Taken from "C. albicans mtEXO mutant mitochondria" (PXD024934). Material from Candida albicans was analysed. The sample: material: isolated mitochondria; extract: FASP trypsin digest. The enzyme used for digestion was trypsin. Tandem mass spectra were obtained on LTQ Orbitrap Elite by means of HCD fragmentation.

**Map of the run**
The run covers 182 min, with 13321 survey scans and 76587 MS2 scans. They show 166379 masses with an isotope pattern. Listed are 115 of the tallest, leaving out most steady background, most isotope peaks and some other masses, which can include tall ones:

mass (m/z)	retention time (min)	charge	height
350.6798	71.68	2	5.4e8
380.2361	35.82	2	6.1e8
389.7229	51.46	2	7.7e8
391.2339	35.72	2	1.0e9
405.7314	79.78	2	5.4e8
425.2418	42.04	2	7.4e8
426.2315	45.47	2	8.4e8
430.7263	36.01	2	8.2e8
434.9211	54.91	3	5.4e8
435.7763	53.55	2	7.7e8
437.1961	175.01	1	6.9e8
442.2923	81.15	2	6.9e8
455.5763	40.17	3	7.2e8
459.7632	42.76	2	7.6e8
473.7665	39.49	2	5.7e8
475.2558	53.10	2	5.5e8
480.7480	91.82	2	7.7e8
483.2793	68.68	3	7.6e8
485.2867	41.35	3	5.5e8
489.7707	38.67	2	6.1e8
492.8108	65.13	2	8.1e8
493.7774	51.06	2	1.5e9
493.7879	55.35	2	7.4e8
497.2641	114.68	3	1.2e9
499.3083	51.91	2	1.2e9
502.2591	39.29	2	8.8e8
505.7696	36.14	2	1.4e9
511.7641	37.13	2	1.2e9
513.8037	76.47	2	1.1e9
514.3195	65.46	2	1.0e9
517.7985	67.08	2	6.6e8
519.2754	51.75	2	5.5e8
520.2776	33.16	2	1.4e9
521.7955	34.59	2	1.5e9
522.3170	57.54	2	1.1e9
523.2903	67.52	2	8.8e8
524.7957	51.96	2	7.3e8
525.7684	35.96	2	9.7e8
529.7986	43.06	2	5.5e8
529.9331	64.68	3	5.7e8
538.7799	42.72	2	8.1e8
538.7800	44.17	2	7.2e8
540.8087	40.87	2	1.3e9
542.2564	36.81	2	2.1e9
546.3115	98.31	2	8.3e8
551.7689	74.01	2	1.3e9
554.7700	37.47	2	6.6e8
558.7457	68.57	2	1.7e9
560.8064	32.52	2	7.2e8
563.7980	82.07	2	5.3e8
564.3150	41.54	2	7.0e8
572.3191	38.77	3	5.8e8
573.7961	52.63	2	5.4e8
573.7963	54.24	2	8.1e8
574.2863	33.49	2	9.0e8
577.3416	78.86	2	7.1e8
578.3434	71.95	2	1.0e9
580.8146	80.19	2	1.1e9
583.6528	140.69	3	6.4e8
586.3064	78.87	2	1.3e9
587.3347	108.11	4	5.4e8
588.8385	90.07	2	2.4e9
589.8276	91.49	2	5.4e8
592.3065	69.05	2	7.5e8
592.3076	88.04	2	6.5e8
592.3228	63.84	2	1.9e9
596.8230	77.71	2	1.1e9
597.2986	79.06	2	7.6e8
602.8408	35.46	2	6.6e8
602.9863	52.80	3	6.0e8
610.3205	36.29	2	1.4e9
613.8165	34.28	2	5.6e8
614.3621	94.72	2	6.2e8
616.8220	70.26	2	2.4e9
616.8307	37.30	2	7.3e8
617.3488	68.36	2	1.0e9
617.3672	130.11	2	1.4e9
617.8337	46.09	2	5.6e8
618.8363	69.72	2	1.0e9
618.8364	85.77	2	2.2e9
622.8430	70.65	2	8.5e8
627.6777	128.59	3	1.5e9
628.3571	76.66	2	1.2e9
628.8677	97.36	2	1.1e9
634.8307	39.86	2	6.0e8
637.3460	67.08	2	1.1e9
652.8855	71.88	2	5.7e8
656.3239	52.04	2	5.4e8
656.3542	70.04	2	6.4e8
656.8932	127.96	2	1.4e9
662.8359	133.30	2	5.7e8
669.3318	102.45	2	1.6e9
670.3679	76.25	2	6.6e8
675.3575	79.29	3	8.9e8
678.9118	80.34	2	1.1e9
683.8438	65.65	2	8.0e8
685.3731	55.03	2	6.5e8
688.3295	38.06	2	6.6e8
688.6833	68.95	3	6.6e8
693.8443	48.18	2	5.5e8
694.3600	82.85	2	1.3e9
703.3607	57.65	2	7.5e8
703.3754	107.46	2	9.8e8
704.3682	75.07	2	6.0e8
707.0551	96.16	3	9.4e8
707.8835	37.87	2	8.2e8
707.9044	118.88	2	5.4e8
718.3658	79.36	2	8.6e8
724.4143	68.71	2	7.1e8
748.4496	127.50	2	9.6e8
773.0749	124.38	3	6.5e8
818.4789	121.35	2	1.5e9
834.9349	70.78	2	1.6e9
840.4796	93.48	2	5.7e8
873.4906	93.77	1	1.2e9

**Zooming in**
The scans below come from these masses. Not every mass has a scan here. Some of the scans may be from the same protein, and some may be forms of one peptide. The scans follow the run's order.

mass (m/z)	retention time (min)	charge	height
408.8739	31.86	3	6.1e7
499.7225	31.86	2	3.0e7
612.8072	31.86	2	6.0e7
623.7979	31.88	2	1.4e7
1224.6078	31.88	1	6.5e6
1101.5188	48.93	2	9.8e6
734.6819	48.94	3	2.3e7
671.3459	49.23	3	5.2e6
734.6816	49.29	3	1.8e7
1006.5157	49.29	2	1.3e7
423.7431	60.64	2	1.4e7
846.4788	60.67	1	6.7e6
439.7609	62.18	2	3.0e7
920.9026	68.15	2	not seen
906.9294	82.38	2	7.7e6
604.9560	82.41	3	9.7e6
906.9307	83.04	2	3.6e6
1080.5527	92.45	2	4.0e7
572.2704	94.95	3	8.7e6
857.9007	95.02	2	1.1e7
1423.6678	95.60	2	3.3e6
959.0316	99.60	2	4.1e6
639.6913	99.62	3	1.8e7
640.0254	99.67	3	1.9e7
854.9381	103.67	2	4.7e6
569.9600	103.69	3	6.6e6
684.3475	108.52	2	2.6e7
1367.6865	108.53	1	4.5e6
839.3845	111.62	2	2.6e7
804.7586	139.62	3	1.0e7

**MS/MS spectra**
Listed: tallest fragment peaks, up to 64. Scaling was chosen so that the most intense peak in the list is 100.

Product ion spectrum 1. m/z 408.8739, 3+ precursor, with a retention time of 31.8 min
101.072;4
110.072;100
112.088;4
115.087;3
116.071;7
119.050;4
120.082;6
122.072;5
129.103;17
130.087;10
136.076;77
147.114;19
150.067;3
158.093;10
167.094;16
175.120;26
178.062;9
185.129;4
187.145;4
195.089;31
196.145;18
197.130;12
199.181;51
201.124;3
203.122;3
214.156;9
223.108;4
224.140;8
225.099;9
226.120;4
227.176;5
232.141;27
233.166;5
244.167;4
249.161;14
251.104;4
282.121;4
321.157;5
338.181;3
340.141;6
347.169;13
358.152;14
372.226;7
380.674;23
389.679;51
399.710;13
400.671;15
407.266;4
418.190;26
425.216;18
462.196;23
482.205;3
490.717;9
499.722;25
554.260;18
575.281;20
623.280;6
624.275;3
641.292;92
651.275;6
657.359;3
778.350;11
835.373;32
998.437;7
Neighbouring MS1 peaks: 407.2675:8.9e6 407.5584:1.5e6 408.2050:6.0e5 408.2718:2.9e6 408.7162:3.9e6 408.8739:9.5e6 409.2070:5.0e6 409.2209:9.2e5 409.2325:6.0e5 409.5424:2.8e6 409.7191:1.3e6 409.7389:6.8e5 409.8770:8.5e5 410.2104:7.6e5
Peak assignments: 110.072 (immonium H); 112.088 (immonium R-NH3); 136.076 (immonium Y); 158.093 (y1-NH3); 167.094 (internal GH-CO); 175.120 (y1); 195.089 (internal GH); 199.181 (a2); 223.108 (internal SY-CO); 225.099 (internal HS); 227.176 (b2); 251.104 (internal SY); 282.121 (internal GHS); 321.157 (y2-NH3); 338.181 (y2); 358.152 (internal YGH); 372.226 (b3-H2O); 380.674 (y6-H2O 2+); 389.679 (y6 2+); 418.190 (y7 2+); 425.216 (y3); 490.717 (y8-H2O 2+); 499.722 (y8 2+); 554.260 (y4); 623.280 (y5-H2O); 641.292 (y5); 778.350 (y6); 835.373 (y7); 998.437 (y8)
Putative peptide: IIYGHSESYR (99%)

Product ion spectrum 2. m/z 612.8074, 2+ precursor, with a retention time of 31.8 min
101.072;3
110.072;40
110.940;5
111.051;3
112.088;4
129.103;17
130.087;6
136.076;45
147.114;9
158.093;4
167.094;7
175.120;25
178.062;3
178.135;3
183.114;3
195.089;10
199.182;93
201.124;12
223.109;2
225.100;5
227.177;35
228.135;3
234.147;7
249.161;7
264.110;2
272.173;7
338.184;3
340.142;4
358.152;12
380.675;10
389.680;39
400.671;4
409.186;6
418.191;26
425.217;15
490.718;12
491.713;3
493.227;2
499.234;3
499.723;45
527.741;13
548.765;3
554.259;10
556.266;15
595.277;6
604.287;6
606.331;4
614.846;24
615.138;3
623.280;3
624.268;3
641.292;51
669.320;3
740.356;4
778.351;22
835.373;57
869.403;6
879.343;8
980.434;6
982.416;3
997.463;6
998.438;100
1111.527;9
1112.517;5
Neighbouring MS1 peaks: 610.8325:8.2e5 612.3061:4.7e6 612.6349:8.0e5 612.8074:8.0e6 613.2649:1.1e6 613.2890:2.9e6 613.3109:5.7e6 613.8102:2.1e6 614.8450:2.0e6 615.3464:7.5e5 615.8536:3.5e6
The same neutral mass as scan 1, in a different charge state and at about the same time. The peaks in common include scan 1's y4, y5, y6, y6 2+, y7, y7 2+, y8 and y8 2+.
Peak assignments: 110.072 (immonium H); 112.088 (immonium R-NH3); 136.076 (immonium Y); 158.093 (y1-NH3); 167.094 (internal GH-CO); 175.120 (y1); 195.089 (internal GH); 199.182 (a2); 225.100 (internal HS); 227.177 (b2); 338.184 (y2); 358.152 (internal YGH); 380.675 (y6-H2O 2+); 389.680 (y6 2+); 409.186 (y7-H2O 2+); 418.191 (y7 2+); 425.217 (y3); 490.718 (y8-H2O 2+); 499.723 (y8 2+); 554.259 (y4); 556.266 (y9 2+); 623.280 (y5-H2O); 624.268 (y5-NH3); 641.292 (y5); 778.351 (y6); 835.373 (y7); 980.434 (y8-H2O); 998.438 (y8); 1111.527 (y9)
Putative peptide: IIYGHSESYR (99%)

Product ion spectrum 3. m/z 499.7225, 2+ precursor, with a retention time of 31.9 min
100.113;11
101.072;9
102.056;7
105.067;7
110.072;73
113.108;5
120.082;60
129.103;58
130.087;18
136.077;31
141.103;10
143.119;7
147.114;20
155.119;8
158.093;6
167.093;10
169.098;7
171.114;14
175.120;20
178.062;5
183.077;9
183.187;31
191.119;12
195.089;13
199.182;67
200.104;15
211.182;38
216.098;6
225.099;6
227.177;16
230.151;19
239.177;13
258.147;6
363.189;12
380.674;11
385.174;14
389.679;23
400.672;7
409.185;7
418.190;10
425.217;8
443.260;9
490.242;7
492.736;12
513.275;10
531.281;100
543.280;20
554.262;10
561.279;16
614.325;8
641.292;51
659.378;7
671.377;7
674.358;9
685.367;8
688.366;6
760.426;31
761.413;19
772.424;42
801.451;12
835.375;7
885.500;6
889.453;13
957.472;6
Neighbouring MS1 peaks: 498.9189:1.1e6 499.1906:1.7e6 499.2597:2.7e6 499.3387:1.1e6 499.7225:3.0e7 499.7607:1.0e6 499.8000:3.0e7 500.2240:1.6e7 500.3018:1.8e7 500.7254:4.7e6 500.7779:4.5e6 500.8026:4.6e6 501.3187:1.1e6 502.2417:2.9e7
Compared with scan 1, this peptide measures about 226.17 Da lighter. The two peak together, so the shorter may have broken off the longer in the ion source. The peaks in common include that scan's y1, y3, y4, y5, y6 2+, y7 and y7 2+.
Peak assignments: 102.056 (immonium E); 110.072 (immonium H); 136.077 (immonium Y); 158.093 (y1-NH3); 175.120 (y1); 380.674 (y6-H2O 2+); 389.679 (y6 2+); 409.185 (y7-H2O 2+); 418.190 (y7 2+); 425.217 (y3); 554.262 (y4); 641.292 (y5); 835.375 (y7)
Putative peptide: YGHSESYR (99%)

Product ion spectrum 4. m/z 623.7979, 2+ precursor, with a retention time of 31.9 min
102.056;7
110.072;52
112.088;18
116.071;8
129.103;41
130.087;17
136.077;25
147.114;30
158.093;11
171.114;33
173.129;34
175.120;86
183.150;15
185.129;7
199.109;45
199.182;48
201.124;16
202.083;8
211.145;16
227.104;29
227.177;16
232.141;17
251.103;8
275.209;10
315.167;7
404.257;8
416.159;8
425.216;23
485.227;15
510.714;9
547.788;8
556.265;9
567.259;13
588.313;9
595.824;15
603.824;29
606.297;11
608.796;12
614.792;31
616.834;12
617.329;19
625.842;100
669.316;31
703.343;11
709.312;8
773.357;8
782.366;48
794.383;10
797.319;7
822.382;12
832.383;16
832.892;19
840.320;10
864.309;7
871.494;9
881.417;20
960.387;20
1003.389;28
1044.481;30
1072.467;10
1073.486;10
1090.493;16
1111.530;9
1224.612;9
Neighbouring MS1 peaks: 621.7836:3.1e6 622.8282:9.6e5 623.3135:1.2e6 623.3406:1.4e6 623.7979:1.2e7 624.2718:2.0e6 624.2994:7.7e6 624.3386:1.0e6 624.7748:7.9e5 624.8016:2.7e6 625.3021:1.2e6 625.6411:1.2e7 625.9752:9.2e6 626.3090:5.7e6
Peak assignments: 110.072 (immonium H); 112.088 (immonium R-NH3); 136.077 (immonium Y); 158.093 (y1-NH3); 175.120 (y1); 199.182 (a2); 227.177 (b2); 425.216 (y3); 510.714 (y8 2+); 567.259 (y9 2+); 614.792 (p-H2O 2+); 794.383 (a7); 822.382 (b7); 840.320 (y7-NH3); 1003.389 (y8-NH3); 1044.481 (a9); 1072.467 (b9)
Putative peptide: IIYGHSESYR, carrying a sodium ion in place of a proton (+21.982 Da) at an undetermined site (35%); anything else (65%)

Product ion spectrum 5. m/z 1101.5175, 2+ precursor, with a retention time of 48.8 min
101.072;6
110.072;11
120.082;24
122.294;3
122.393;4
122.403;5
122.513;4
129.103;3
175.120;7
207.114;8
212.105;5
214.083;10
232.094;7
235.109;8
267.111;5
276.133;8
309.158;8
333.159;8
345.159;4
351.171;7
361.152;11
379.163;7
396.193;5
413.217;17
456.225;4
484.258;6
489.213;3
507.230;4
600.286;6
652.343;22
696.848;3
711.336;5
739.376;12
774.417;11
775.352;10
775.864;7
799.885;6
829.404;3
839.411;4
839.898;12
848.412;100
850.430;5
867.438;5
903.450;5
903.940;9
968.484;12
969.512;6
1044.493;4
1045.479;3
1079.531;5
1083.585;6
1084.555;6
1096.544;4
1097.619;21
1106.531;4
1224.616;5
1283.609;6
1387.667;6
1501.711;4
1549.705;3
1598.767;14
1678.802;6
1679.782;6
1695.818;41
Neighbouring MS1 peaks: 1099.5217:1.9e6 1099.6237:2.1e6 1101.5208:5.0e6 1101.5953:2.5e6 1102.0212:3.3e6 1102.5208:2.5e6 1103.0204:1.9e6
Peak assignments: 101.072 (immonium Q); 110.072 (immonium H); 120.082 (immonium F); 129.103 (y1-H2O); 207.114 (internal SF-CO); 212.105 (internal PN); 214.083 (b3-H2O); 232.094 (b3); 235.109 (internal SF); 267.111 (internal HE); 276.133 (internal FQ); 309.158 (internal PPN); 351.171 (a4); 361.152 (b4-H2O); 379.163 (b4); 396.193 (y3-NH3); 413.217 (y3); 484.258 (y4); 489.213 (b5-H2O); 652.343 (y6); 739.376 (y7); 799.885 (y14 2+); 839.411 (y15-H2O 2+); 839.898 (y15-NH3 2+); 848.412 (y15 2+); 867.438 (y8); 968.484 (y9); 1096.544 (y10); 1387.667 (y12); 1501.711 (y13); 1598.767 (y14); 1678.802 (y15-NH3); 1695.818 (y15)
Putative peptide: GSSFQPPNYQQTQSPAAHEK (99%)

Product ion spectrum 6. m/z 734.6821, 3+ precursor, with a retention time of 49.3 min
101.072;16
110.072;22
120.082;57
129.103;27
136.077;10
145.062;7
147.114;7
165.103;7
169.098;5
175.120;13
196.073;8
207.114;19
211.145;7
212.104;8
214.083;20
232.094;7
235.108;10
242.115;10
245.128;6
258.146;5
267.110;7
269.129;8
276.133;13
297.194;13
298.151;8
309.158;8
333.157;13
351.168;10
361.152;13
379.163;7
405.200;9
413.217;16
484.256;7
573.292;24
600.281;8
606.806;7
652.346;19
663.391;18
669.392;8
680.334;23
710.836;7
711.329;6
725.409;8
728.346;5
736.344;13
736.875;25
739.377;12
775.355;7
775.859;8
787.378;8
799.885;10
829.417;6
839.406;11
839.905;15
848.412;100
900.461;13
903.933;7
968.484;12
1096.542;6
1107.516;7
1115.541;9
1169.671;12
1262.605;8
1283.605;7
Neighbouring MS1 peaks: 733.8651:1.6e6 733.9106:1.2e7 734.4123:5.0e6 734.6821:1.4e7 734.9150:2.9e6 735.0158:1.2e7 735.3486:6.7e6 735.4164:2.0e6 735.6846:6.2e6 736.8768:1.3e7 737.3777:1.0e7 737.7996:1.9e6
The same neutral mass as scan 5, at another charge. Shared peaks include scan 5's y3, y4, y6, y7, y9, y10, y14 2+ and y15 2+.
Peak assignments: 101.072 (immonium Q); 110.072 (immonium H); 120.082 (immonium F); 129.103 (y1-H2O); 136.077 (immonium Y); 145.062 (b2); 147.114 (y1); 169.098 (internal PA); 207.114 (y3 2+); 212.104 (internal PN); 214.083 (b3-H2O); 232.094 (b3); 235.108 (internal SF); 258.146 (y2-H2O); 267.110 (internal HE); 276.133 (internal FQ); 309.158 (internal PPN); 351.168 (a4); 361.152 (b4-H2O); 379.163 (b4); 413.217 (y3); 484.256 (y4); 600.281 (internal PPNYQ); 652.346 (y6); 739.377 (y7); 799.885 (y14 2+); 839.406 (y15-H2O 2+); 839.905 (y15-NH3 2+); 848.412 (y15 2+); 903.933 (y16-NH3 2+); 968.484 (y9); 1096.542 (y10)
Putative peptide: GSSFQPPNYQQTQSPAAHEK (99%)

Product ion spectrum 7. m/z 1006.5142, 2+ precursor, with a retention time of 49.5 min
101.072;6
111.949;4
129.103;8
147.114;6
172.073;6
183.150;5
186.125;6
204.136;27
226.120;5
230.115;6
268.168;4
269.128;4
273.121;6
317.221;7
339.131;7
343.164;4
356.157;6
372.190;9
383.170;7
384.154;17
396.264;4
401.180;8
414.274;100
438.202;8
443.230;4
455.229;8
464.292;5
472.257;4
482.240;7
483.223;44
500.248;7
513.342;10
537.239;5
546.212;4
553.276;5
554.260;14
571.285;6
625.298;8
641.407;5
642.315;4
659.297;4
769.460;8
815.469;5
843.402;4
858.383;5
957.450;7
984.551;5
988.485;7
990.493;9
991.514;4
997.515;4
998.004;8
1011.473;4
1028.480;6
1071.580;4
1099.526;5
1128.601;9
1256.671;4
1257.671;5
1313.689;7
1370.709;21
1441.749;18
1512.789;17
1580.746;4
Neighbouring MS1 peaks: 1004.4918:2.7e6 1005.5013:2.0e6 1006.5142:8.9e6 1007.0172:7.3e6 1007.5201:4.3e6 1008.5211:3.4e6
Peak assignments: 101.072 (a1); 129.103 (y1-H2O); 147.114 (y1); 172.073 (internal GN); 186.125 (y2-H2O); 204.136 (y2); 230.115 (b2); 268.168 (internal PLG); 269.128 (b3-H2O); 273.121 (internal TGN); 317.221 (y3); 372.190 (internal TGNV); 383.170 (b4-H2O); 384.154 (b4-NH3); 396.264 (y4-H2O); 401.180 (b4); 414.274 (y4); 472.257 (a5); 482.240 (b5-H2O); 483.223 (b5-NH3); 500.248 (b5); 513.342 (y5); 553.276 (b6-H2O); 554.260 (b6-NH3); 571.285 (b6); 625.298 (b7-NH3); 641.407 (y6); 769.460 (y8); 984.551 (y11); 997.515 (p-H2O 2+); 998.004 (p-NH3 2+); 1028.480 (b13); 1071.580 (y12); 1128.601 (y13); 1256.671 (y15); 1257.671 (y15 isotope); 1313.689 (y16); 1370.709 (y17); 1441.749 (y18); 1512.789 (y19); 1580.746 (b20-H2O)
Putative peptide: QTGNVAAGGGAGSGSAGAQVPLGK (99%)

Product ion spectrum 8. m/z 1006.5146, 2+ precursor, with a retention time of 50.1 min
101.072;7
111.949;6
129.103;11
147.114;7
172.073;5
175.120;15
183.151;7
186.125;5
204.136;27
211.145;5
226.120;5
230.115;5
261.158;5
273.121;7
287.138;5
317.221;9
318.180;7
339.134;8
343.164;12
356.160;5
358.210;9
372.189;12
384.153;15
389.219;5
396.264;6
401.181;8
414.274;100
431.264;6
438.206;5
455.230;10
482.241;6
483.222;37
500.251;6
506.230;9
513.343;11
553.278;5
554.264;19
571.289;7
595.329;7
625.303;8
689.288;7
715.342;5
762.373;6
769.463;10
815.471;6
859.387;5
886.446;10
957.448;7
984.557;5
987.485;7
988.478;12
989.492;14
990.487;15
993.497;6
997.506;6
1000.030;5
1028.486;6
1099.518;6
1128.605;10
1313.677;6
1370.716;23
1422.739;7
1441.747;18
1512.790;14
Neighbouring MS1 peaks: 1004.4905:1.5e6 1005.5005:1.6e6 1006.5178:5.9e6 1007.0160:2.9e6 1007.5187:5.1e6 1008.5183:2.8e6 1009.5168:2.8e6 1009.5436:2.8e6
The same precursor as scan 7. Recurring here: that scan's y4, y5, y8, y11, y13, y17, y18 and y19.
Peak assignments: 101.072 (a1); 129.103 (y1-H2O); 147.114 (y1); 172.073 (internal GN); 183.151 (internal PL-CO); 186.125 (y2-H2O); 204.136 (y2); 211.145 (internal PL); 230.115 (b2); 273.121 (internal TGN); 287.138 (b3); 317.221 (y3); 372.189 (internal TGNV); 384.153 (b4-NH3); 396.264 (y4-H2O); 401.181 (b4); 414.274 (y4); 482.241 (b5-H2O); 483.222 (b5-NH3); 500.251 (b5); 513.343 (y5); 553.278 (b6-H2O); 554.264 (b6-NH3); 571.289 (b6); 625.303 (b7-NH3); 769.463 (y8); 984.557 (y11); 997.506 (p-H2O 2+); 1028.486 (b13); 1128.605 (y13); 1370.716 (y17); 1441.747 (y18); 1512.790 (y19)
Putative peptide: QTGNVAAGGGAGSGSAGAQVPLGK (99%)

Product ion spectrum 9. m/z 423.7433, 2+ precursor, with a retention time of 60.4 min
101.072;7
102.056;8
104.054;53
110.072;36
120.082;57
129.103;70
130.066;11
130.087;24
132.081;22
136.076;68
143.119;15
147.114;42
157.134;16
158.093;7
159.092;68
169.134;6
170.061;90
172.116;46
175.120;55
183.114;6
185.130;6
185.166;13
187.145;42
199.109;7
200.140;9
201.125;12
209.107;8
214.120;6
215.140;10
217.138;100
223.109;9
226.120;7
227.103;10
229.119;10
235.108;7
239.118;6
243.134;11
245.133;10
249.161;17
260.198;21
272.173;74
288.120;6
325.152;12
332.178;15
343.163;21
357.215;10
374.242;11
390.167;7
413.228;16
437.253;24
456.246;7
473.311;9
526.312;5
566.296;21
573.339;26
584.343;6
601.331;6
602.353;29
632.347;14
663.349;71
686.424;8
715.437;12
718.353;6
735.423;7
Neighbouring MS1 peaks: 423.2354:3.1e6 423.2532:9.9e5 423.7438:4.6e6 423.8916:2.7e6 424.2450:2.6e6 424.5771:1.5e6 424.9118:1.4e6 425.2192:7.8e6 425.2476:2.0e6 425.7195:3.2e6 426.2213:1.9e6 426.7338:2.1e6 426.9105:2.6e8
Peak assignments: 102.056 (immonium E); 104.054 (immonium M); 129.103 (y1-H2O); 130.087 (y1-NH3); 147.114 (y1); 217.138 (a2); 245.133 (b2); 260.198 (y2); 325.152 (internal EVN-H2O); 343.163 (internal EVN); 357.215 (y3-NH3); 374.242 (y3); 456.246 (internal IEVN); 473.311 (y4); 584.343 (y5-H2O); 602.353 (y5); 715.437 (y6)
Putative peptide: MIEVNIK (99%)

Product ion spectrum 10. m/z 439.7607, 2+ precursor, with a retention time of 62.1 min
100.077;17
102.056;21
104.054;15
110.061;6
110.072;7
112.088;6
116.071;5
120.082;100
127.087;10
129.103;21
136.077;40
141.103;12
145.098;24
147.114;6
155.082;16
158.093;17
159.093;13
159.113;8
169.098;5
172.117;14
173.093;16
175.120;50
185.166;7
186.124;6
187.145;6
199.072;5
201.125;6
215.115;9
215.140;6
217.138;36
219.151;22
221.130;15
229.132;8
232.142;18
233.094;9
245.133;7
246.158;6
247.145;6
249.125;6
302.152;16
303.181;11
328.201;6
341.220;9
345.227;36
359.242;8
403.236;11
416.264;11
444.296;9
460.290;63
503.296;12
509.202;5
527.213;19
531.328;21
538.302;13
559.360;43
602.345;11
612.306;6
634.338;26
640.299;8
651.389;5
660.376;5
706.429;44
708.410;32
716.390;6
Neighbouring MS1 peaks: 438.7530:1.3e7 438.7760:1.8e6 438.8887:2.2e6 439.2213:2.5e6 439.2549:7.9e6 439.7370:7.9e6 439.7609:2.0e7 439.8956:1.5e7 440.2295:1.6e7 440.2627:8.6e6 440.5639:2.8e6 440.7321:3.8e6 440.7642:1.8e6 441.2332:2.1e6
Peak assignments: 112.088 (immonium R-NH3); 120.082 (immonium F); 145.098 (a2); 155.082 (b2-H2O); 158.093 (y1-NH3); 173.093 (b2); 175.120 (y1); 229.132 (y2-NH3); 246.158 (y2); 302.152 (b3-H2O); 359.242 (y3); 460.290 (y4); 559.360 (y5); 706.429 (y6)
Putative peptide: ATFVTLAR (99%)
Apparently also in the isolation window: YNWIGAR [z=2] - 303.181 (y3); 416.264 (y4); 602.345 (y5); 716.390 (y6)

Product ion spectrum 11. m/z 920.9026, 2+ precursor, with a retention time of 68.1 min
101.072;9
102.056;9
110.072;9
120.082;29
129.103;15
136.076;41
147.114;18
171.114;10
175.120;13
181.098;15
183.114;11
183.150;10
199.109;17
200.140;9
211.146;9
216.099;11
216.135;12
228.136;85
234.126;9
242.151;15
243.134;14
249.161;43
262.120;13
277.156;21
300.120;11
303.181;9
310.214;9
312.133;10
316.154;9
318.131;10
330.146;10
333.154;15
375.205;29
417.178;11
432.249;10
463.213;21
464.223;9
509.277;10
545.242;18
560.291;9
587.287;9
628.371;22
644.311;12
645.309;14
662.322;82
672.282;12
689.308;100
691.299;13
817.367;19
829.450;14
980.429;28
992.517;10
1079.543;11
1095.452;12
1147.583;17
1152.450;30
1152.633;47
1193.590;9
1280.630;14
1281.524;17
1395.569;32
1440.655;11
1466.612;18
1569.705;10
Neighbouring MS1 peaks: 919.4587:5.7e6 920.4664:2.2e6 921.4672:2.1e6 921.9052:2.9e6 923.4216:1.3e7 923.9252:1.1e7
Peak assignments: 101.072 (immonium Q); 102.056 (immonium E); 120.082 (immonium F); 136.076 (immonium Y); 175.120 (y1); 200.140 (a2); 228.136 (b2); 303.181 (y3); 375.205 (b3); 463.213 (y4); 560.291 (b5); 672.282 (y6-NH3); 689.308 (y6); 817.367 (y7); 980.429 (y8); 1095.452 (y9); 1281.524 (y11); 1395.569 (y12); 1466.612 (y13)
Putative peptide: INFANEGDYQPEC[Carbamidomethyl]GAR (99%)

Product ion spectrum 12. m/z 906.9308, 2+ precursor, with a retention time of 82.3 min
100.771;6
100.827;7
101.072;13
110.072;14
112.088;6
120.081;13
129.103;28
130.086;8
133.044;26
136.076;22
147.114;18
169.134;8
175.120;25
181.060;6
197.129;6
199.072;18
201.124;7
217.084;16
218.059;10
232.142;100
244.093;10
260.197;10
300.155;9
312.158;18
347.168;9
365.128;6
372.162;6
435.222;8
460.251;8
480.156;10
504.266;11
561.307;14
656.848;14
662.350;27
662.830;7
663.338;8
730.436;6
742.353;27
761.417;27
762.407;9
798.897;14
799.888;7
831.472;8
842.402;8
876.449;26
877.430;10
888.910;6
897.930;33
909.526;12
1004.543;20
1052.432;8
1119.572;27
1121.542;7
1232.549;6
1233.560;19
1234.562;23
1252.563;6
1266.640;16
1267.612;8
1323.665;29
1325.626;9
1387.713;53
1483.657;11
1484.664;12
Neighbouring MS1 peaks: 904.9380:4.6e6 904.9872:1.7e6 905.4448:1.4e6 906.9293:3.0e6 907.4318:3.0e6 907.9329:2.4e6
Peak assignments: 112.088 (immonium R-NH3); 120.081 (immonium F); 133.044 (immonium C(cam)); 175.120 (y1); 199.072 (b2-H2O); 201.124 (internal SL); 217.084 (b2); 218.059 (internal C[Carbamidomethyl]G); 232.142 (y2); 312.158 (b3-H2O); 347.168 (y3); 365.128 (internal C[Carbamidomethyl]GF); 460.251 (y4); 480.156 (internal C[Carbamidomethyl]GFD); 561.307 (y5); 662.350 (y6); 742.353 (y13 2+); 761.417 (y7); 798.897 (y14 2+); 842.402 (y15 2+); 876.449 (y8); 897.930 (p-H2O 2+); 1004.543 (y9); 1052.432 (b9); 1119.572 (y10); 1234.562 (b11-H2O); 1252.563 (b11); 1266.640 (y11); 1323.665 (y12)
Putative peptide: ESLC[Carbamidomethyl]GFDKDVTTLDGR (99%)

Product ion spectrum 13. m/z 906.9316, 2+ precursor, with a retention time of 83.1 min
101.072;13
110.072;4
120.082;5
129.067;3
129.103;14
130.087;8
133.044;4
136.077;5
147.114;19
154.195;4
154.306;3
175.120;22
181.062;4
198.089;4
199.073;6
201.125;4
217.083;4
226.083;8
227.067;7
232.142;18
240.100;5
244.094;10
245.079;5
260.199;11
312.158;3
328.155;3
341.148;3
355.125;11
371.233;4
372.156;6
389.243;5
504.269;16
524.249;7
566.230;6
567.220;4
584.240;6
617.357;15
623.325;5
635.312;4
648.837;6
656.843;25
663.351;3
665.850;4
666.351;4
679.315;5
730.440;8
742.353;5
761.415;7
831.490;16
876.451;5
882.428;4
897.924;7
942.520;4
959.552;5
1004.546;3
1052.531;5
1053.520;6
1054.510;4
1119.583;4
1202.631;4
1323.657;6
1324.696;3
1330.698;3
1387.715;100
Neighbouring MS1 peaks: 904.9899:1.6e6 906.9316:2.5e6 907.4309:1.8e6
Same precursor as scan 12. The peaks in common include scan 12's y1, y2, y7, y8, y9, y10, y12 and y13 2+.
Peak assignments: 120.082 (immonium F); 133.044 (immonium C(cam)); 175.120 (y1); 199.073 (b2-H2O); 217.083 (b2); 232.142 (y2); 312.158 (b3-H2O); 742.353 (y13 2+); 761.415 (y7); 876.451 (y8); 897.924 (p-H2O 2+); 1004.546 (y9); 1119.583 (y10); 1323.657 (y12)
Putative peptide: ESLC[Carbamidomethyl]GFDKDVTTLDGR (99%)

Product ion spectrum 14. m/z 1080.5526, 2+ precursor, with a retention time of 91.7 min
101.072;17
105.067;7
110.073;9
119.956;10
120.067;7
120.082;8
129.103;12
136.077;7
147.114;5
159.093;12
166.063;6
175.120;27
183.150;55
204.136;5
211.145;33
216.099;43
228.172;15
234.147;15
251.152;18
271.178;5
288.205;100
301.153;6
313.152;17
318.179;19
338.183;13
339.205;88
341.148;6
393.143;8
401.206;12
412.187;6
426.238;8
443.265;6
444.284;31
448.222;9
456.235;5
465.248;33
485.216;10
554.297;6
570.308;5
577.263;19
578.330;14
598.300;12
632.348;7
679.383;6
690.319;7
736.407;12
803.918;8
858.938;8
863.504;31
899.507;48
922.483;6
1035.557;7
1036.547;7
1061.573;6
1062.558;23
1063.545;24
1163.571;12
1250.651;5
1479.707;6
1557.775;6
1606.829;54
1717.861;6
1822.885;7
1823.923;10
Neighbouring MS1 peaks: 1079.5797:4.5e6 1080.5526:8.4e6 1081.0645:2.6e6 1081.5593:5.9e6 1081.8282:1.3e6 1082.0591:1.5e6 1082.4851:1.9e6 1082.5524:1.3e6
Peak assignments: 101.072 (immonium Q); 129.103 (y1-H2O); 136.077 (immonium Y); 147.114 (y1); 216.099 (b2); 234.147 (y2); 313.152 (b3); 339.205 (internal QPI); 426.238 (b4); 444.284 (y4); 554.297 (b5); 632.348 (y6); 803.918 (y16 2+); 858.938 (y17-H2O 2+); 899.507 (y9); 1250.651 (y12); 1606.829 (y16); 1717.861 (y17-NH3)
Putative peptide: SQPIQPGTTSTYPGLGMPISK (90%)

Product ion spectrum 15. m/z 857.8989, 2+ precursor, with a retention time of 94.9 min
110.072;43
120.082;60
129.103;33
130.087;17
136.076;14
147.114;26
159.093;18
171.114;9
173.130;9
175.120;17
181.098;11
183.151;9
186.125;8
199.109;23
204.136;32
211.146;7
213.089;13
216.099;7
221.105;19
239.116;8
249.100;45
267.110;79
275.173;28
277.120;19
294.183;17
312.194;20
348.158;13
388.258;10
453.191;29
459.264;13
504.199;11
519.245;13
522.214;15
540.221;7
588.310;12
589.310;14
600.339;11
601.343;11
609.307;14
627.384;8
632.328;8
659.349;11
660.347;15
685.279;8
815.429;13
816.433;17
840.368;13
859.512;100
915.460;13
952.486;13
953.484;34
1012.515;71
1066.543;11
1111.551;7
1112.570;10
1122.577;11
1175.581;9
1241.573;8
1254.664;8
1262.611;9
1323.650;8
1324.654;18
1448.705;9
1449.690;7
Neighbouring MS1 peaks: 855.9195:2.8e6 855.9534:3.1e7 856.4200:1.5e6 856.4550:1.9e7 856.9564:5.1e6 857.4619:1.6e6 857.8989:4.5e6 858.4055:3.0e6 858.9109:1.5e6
Peak assignments: 110.072 (immonium H); 129.103 (y1-H2O); 130.087 (y1-NH3); 136.076 (immonium Y); 147.114 (y1); 159.093 (immonium W); 239.116 (a2); 249.100 (b2-H2O); 267.110 (b2); 348.158 (internal SYP); 453.191 (b3); 519.245 (y4); 522.214 (b4-H2O); 540.221 (b4); 609.307 (internal PPWID); 632.328 (y5); 685.279 (b5-H2O); 915.460 (y7); 1012.515 (y8); 1175.581 (y9); 1262.611 (y10); 1448.705 (y11)
Putative peptide: EHWSYPPWIDQEK (99%)

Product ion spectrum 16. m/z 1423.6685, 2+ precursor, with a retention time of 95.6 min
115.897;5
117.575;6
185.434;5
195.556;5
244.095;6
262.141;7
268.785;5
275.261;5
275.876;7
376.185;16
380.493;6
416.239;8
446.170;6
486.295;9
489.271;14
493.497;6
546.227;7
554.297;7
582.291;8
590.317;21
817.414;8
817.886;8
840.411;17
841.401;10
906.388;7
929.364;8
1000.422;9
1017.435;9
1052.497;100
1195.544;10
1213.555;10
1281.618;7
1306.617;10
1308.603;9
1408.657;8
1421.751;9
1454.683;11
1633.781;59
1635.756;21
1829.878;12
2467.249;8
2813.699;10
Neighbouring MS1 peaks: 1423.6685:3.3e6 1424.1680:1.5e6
Peak assignments: 244.095 (internal QD); 262.141 (y2); 376.185 (y3); 489.271 (y4); 582.291 (internal PQQDI); 590.317 (y5); 840.411 (y7); 1017.435 (b12); 1052.497 (y9); 1195.544 (b14-H2O); 1213.555 (b14); 1408.657 (y12); 1633.781 (y14); 1829.878 (y16)
Putative peptide: AIMGAGEGGSDAPVPQQDIPDSYTLNDK (90%)

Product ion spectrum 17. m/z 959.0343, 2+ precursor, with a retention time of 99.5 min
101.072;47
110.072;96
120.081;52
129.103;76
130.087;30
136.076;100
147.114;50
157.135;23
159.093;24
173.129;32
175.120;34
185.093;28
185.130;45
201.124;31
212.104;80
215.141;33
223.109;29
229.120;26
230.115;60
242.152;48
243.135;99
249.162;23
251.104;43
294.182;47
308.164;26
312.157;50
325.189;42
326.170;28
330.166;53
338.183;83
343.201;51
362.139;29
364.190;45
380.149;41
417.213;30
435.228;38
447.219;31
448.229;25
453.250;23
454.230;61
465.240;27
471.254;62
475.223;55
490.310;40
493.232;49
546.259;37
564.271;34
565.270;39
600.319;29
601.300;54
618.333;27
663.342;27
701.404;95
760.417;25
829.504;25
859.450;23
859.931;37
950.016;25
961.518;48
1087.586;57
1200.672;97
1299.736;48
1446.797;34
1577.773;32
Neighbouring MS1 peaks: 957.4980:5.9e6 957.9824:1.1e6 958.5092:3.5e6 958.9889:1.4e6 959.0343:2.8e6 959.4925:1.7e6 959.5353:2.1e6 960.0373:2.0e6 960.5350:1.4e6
Peak assignments: 101.072 (a1); 120.081 (immonium F); 129.103 (y1-H2O); 130.087 (y1-NH3); 147.114 (y1); 212.104 (b2-H2O); 215.141 (internal TI); 230.115 (b2); 242.152 (internal IQ); 243.135 (internal IE); 294.182 (y2); 325.189 (b3-H2O); 326.170 (b3-NH3); 343.201 (b3); 453.250 (b4-H2O); 454.230 (b4-NH3); 471.254 (b4); 490.310 (y4); 600.319 (b5-H2O); 601.300 (b5-NH3); 618.333 (b5); 701.404 (y6); 829.504 (y7); 950.016 (p-H2O 2+); 1087.586 (y9); 1200.672 (y10); 1299.736 (y11); 1446.797 (y12)
Putative peptide: QTIQFVIEEKPNPVFK (99%)

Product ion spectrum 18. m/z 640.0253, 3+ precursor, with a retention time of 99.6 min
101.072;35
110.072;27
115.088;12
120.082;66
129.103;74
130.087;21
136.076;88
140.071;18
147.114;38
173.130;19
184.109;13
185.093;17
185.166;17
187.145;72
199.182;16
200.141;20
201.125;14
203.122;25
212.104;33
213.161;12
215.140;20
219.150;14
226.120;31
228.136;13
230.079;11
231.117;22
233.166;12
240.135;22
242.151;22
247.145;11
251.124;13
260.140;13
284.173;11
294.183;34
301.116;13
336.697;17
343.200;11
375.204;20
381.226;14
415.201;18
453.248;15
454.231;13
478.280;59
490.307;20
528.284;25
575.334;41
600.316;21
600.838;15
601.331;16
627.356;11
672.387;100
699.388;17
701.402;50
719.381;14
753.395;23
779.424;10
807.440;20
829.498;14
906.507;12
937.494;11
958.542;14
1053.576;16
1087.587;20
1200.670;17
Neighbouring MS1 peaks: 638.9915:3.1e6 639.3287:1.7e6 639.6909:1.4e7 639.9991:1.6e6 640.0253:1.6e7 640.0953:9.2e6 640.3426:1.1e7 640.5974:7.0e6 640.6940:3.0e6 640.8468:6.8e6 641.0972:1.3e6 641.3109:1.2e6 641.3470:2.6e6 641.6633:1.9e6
Peak assignments: 101.072 (a1); 120.082 (immonium F); 129.103 (y1-H2O); 130.087 (y1-NH3); 147.114 (y1); 212.104 (b2-H2O); 294.183 (y2); 343.200 (b3); 375.204 (internal QFV); 453.248 (b4-H2O); 454.231 (b4-NH3); 490.307 (y4); 600.316 (b5-H2O); 600.838 (y10 2+); 699.388 (b6-H2O); 701.402 (y6); 779.424 (y13-NH3 2+); 829.498 (y7); 958.542 (y8); 1087.587 (y9); 1200.670 (y10)
Putative peptide: QTIQFVIEEKPNPVFK picked at isotope +1 (99%)

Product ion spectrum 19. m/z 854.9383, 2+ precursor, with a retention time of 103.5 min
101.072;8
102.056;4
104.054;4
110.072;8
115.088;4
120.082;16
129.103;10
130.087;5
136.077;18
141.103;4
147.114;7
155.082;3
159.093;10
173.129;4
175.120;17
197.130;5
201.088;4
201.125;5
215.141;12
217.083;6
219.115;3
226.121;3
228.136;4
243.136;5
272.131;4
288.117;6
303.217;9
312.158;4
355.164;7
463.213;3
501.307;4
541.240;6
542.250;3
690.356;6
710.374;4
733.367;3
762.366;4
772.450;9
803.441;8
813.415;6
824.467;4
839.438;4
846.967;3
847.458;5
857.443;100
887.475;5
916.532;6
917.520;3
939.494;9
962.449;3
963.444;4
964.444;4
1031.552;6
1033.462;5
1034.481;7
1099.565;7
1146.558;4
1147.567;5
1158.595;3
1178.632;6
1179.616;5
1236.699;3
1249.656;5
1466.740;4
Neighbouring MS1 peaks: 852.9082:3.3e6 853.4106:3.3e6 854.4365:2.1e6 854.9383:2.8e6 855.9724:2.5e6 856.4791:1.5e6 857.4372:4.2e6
Peak assignments: 102.056 (a1); 120.082 (immonium F); 175.120 (y1); 215.141 (a2); 243.136 (b2); 303.217 (y2); 312.158 (b3-H2O); 690.356 (y6); 733.367 (y13 2+); 803.441 (y7); 916.532 (y8); 1031.552 (y9); 1178.632 (y10); 1249.656 (y11)
Putative peptide: EISEAFDILSNADKR picked at isotope +1 (99%)

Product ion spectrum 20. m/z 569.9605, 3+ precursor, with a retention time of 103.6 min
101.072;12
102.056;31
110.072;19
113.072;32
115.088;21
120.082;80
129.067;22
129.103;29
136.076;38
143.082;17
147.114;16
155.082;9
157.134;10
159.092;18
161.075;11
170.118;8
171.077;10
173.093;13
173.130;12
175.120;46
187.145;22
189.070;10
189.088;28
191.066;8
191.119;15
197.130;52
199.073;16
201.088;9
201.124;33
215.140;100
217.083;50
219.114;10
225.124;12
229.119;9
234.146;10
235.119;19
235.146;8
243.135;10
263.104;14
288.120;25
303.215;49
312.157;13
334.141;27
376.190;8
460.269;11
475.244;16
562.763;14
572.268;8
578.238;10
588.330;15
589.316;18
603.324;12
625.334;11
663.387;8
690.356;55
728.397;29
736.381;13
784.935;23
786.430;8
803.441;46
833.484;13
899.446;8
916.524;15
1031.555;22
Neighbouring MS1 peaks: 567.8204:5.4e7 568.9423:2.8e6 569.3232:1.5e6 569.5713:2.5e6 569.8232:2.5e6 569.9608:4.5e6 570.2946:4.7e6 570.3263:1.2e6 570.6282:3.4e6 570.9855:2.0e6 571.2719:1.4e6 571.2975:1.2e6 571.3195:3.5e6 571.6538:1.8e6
Peak assignments: 102.056 (a1); 120.082 (immonium F); 175.120 (y1); 215.140 (a2); 225.124 (b2-H2O); 243.135 (b2); 288.120 (internal SEA); 303.215 (y2); 312.157 (b3-H2O); 334.141 (internal AFD); 376.190 (internal FDI); 603.324 (y5); 625.334 (y11 2+); 690.356 (y6); 803.441 (y7); 916.524 (y8); 1031.555 (y9)
Putative peptide: EISEAFDILSNADKR (99%)

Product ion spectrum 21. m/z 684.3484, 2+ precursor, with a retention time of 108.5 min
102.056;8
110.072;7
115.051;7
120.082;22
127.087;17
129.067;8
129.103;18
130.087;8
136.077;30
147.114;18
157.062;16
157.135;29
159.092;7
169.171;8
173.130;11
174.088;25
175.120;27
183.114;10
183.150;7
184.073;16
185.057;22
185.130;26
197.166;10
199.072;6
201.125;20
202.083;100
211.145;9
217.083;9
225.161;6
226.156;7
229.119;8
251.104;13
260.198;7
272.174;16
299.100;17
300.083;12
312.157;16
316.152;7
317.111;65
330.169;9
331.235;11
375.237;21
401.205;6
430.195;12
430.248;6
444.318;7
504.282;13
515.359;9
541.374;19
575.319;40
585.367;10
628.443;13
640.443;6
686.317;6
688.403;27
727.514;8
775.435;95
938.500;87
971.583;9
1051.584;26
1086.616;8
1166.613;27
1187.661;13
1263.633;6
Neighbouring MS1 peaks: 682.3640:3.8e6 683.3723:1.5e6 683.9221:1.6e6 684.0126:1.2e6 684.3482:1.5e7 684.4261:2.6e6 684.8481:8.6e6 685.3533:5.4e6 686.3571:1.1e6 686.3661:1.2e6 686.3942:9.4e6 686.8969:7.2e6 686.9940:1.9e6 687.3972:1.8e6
Peak assignments: 102.056 (immonium E); 136.077 (immonium Y); 157.135 (internal LA-CO); 174.088 (a2); 175.120 (y1); 184.073 (b2-H2O); 185.057 (b2-NH3); 185.130 (internal LA); 199.072 (internal ES-H2O); 202.083 (b2); 217.083 (internal ES); 229.119 (internal DL); 251.104 (internal YS); 299.100 (b3-H2O); 300.083 (b3-NH3); 316.152 (internal SDL); 317.111 (b3); 375.237 (y3); 401.205 (internal SLAE); 430.195 (b4); 504.282 (y4); 575.319 (y5); 688.403 (y6); 775.435 (y7); 938.500 (y8); 1051.584 (y9); 1166.613 (y10)
Putative peptide: NSDLYSLAESIR (99%)
Apparently also in the isolation window: LSEIANVVPIIAK [z=2] - 147.114 (y1); 201.125 (b2); 330.169 (b3); 331.235 (y3); 444.318 (y4); 541.374 (y5); 640.443 (y6)

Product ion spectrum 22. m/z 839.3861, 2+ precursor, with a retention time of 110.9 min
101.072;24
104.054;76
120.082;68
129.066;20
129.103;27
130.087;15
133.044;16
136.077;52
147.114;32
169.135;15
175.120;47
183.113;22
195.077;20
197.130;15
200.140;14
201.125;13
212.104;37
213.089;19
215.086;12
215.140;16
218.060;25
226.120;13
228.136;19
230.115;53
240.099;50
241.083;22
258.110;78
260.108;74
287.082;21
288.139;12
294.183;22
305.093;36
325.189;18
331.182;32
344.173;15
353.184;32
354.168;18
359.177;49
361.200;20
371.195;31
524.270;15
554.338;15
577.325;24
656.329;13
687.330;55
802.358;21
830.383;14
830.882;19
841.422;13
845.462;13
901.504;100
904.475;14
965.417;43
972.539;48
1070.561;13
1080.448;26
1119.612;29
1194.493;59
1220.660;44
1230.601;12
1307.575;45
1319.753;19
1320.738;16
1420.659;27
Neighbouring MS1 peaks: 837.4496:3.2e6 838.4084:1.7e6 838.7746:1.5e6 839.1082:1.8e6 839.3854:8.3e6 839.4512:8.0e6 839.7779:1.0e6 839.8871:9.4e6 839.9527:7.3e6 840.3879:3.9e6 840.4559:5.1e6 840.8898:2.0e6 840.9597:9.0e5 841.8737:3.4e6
Peak assignments: 101.072 (a1); 136.077 (immonium Y); 175.120 (y1); 200.140 (internal LN-CO); 228.136 (internal LN); 230.115 (a2); 240.099 (b2-H2O); 241.083 (b2-NH3); 258.110 (b2); 344.173 (y2-NH3); 353.184 (b3-H2O); 354.168 (b3-NH3); 361.200 (y2); 371.195 (b3); 524.270 (y3); 687.330 (y4); 802.358 (y5); 830.383 (p-H2O 2+); 830.882 (p-H2O 2+ isotope); 965.417 (y6); 1080.448 (y7); 1194.493 (y8); 1307.575 (y9); 1420.659 (y10)
Putative peptide: QEILNDYDYYWR (99%)
Apparently also in the isolation window: AGMVVTFAPAGVTTEVK [z=2] - 129.066 (b2); 147.114 (y1); 260.108 (b3); 359.177 (b4); 577.325 (y5); 901.504 (y9); 972.539 (y10); 1119.612 (y11); 1220.660 (y12)

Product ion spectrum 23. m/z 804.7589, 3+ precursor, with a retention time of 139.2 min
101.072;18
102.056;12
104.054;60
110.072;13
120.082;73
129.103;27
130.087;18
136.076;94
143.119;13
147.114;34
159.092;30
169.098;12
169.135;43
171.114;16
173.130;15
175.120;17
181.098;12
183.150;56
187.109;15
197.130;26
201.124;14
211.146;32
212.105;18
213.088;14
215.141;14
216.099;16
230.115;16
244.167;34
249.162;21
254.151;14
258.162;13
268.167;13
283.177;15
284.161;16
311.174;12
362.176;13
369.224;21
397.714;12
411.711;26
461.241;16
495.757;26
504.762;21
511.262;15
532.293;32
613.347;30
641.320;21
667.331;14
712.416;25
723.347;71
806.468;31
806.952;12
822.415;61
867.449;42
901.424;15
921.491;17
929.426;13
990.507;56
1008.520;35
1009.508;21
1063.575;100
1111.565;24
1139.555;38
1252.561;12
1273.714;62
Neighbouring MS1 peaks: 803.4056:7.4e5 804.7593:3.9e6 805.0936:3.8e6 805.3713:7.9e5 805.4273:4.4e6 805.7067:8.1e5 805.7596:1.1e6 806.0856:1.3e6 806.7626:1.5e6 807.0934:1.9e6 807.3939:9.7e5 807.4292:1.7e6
Peak assignments: 101.072 (a1); 102.056 (immonium E); 104.054 (immonium M); 129.103 (y1-H2O); 130.087 (y1-NH3); 136.076 (immonium Y); 147.114 (y1); 169.098 (internal VS-H2O); 169.135 (internal PV-CO); 173.130 (internal SL-CO); 183.150 (internal PL-CO); 187.109 (internal VS); 197.130 (internal PV); 201.124 (internal SL); 211.146 (internal PL); 213.088 (internal PD); 284.161 (internal PVS); 362.176 (b6 2+); 411.711 (b7 2+); 461.241 (b8 2+); 495.757 (b9-H2O 2+); 504.762 (b9 2+); 511.262 (b4); 532.293 (y9 2+); 641.320 (internal PVSLED); 667.331 (y5); 723.347 (b6); 822.415 (b7); 867.449 (y7); 921.491 (b8); 990.507 (b9-H2O); 1008.520 (b9); 1063.575 (y9); 1111.565 (a10); 1139.555 (b10); 1273.714 (y11)
Putative peptide: QRPEPDVVSMPLPVSLEDLYK (99%)

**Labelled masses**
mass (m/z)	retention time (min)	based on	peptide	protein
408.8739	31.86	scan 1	IIYGHSESYR	MNT1
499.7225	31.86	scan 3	YGHSESYR	MNT1
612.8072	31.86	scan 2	IIYGHSESYR	MNT1
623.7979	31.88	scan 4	IIYGHSESYR + a sodium ion in place of a proton (+21.982 Da) (site open) (only a guess)	MNT1, if the peptide is right
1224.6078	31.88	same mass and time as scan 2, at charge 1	IIYGHSESYR	MNT1
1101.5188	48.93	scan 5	GSSFQPPNYQQTQSPAAHEK	MNT1
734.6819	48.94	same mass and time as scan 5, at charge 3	GSSFQPPNYQQTQSPAAHEK	MNT1
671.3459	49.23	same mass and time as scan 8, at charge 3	QTGNVAAGGGAGSGSAGAQVPLGK	MNT1
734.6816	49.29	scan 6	GSSFQPPNYQQTQSPAAHEK	MNT1
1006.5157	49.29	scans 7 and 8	QTGNVAAGGGAGSGSAGAQVPLGK	MNT1
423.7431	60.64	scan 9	MIEVNIK	SIS1
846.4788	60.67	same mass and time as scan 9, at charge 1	MIEVNIK	SIS1
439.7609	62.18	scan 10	ATFVTLAR	MNT1 (or a close relative)
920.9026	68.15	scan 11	INFANEGDYQPEC[Carbamidomethyl]GAR	SIS1
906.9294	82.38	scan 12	ESLC[Carbamidomethyl]GFDKDVTTLDGR	SIS1
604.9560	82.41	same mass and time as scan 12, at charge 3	ESLC[Carbamidomethyl]GFDKDVTTLDGR	SIS1
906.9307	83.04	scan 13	ESLC[Carbamidomethyl]GFDKDVTTLDGR	SIS1
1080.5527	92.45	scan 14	SQPIQPGTTSTYPGLGMPISK	SIS1
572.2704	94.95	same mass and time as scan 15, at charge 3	EHWSYPPWIDQEK	MNT1
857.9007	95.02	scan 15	EHWSYPPWIDQEK	MNT1
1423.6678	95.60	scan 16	AIMGAGEGGSDAPVPQQDIPDSYTLNDK	MNT1
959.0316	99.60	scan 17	QTIQFVIEEKPNPVFK	SIS1
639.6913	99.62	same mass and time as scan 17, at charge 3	QTIQFVIEEKPNPVFK	SIS1
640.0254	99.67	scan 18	QTIQFVIEEKPNPVFK picked at isotope +1	SIS1
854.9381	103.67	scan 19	EISEAFDILSNADKR picked at isotope +1	SIS1
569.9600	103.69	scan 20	EISEAFDILSNADKR	SIS1
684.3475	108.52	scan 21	NSDLYSLAESIR	MNT1
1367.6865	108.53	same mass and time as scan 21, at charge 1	NSDLYSLAESIR	MNT1
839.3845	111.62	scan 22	QEILNDYDYYWR	MNT1
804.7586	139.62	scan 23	QRPEPDVVSMPLPVSLEDLYK	SIS1

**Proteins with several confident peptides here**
- Scans 1, 2, 3, 5, 6, 7, 8, 10, 15, 16, 21 and 22: 9 peptides of Glycolipid 2-alpha-mannosyltransferase 1 (MNT1, Q00310). These scans cover residues 30-73, 81-108, 111-130, 176-188, 201-210 and 223-234 of its 431 residues. 1 of the peptides could also come from a close relative. Scan 4 may belong here too.
- Scans 9, 11, 12, 13, 14, 17, 18, 19, 20 and 23: 7 peptides of Type II HSP40 co-chaperone (SIS1, Q59V92). These scans cover residues 47-61, 166-186, 207-213, 222-253, 269-284 and 291-311 of its 343 residues.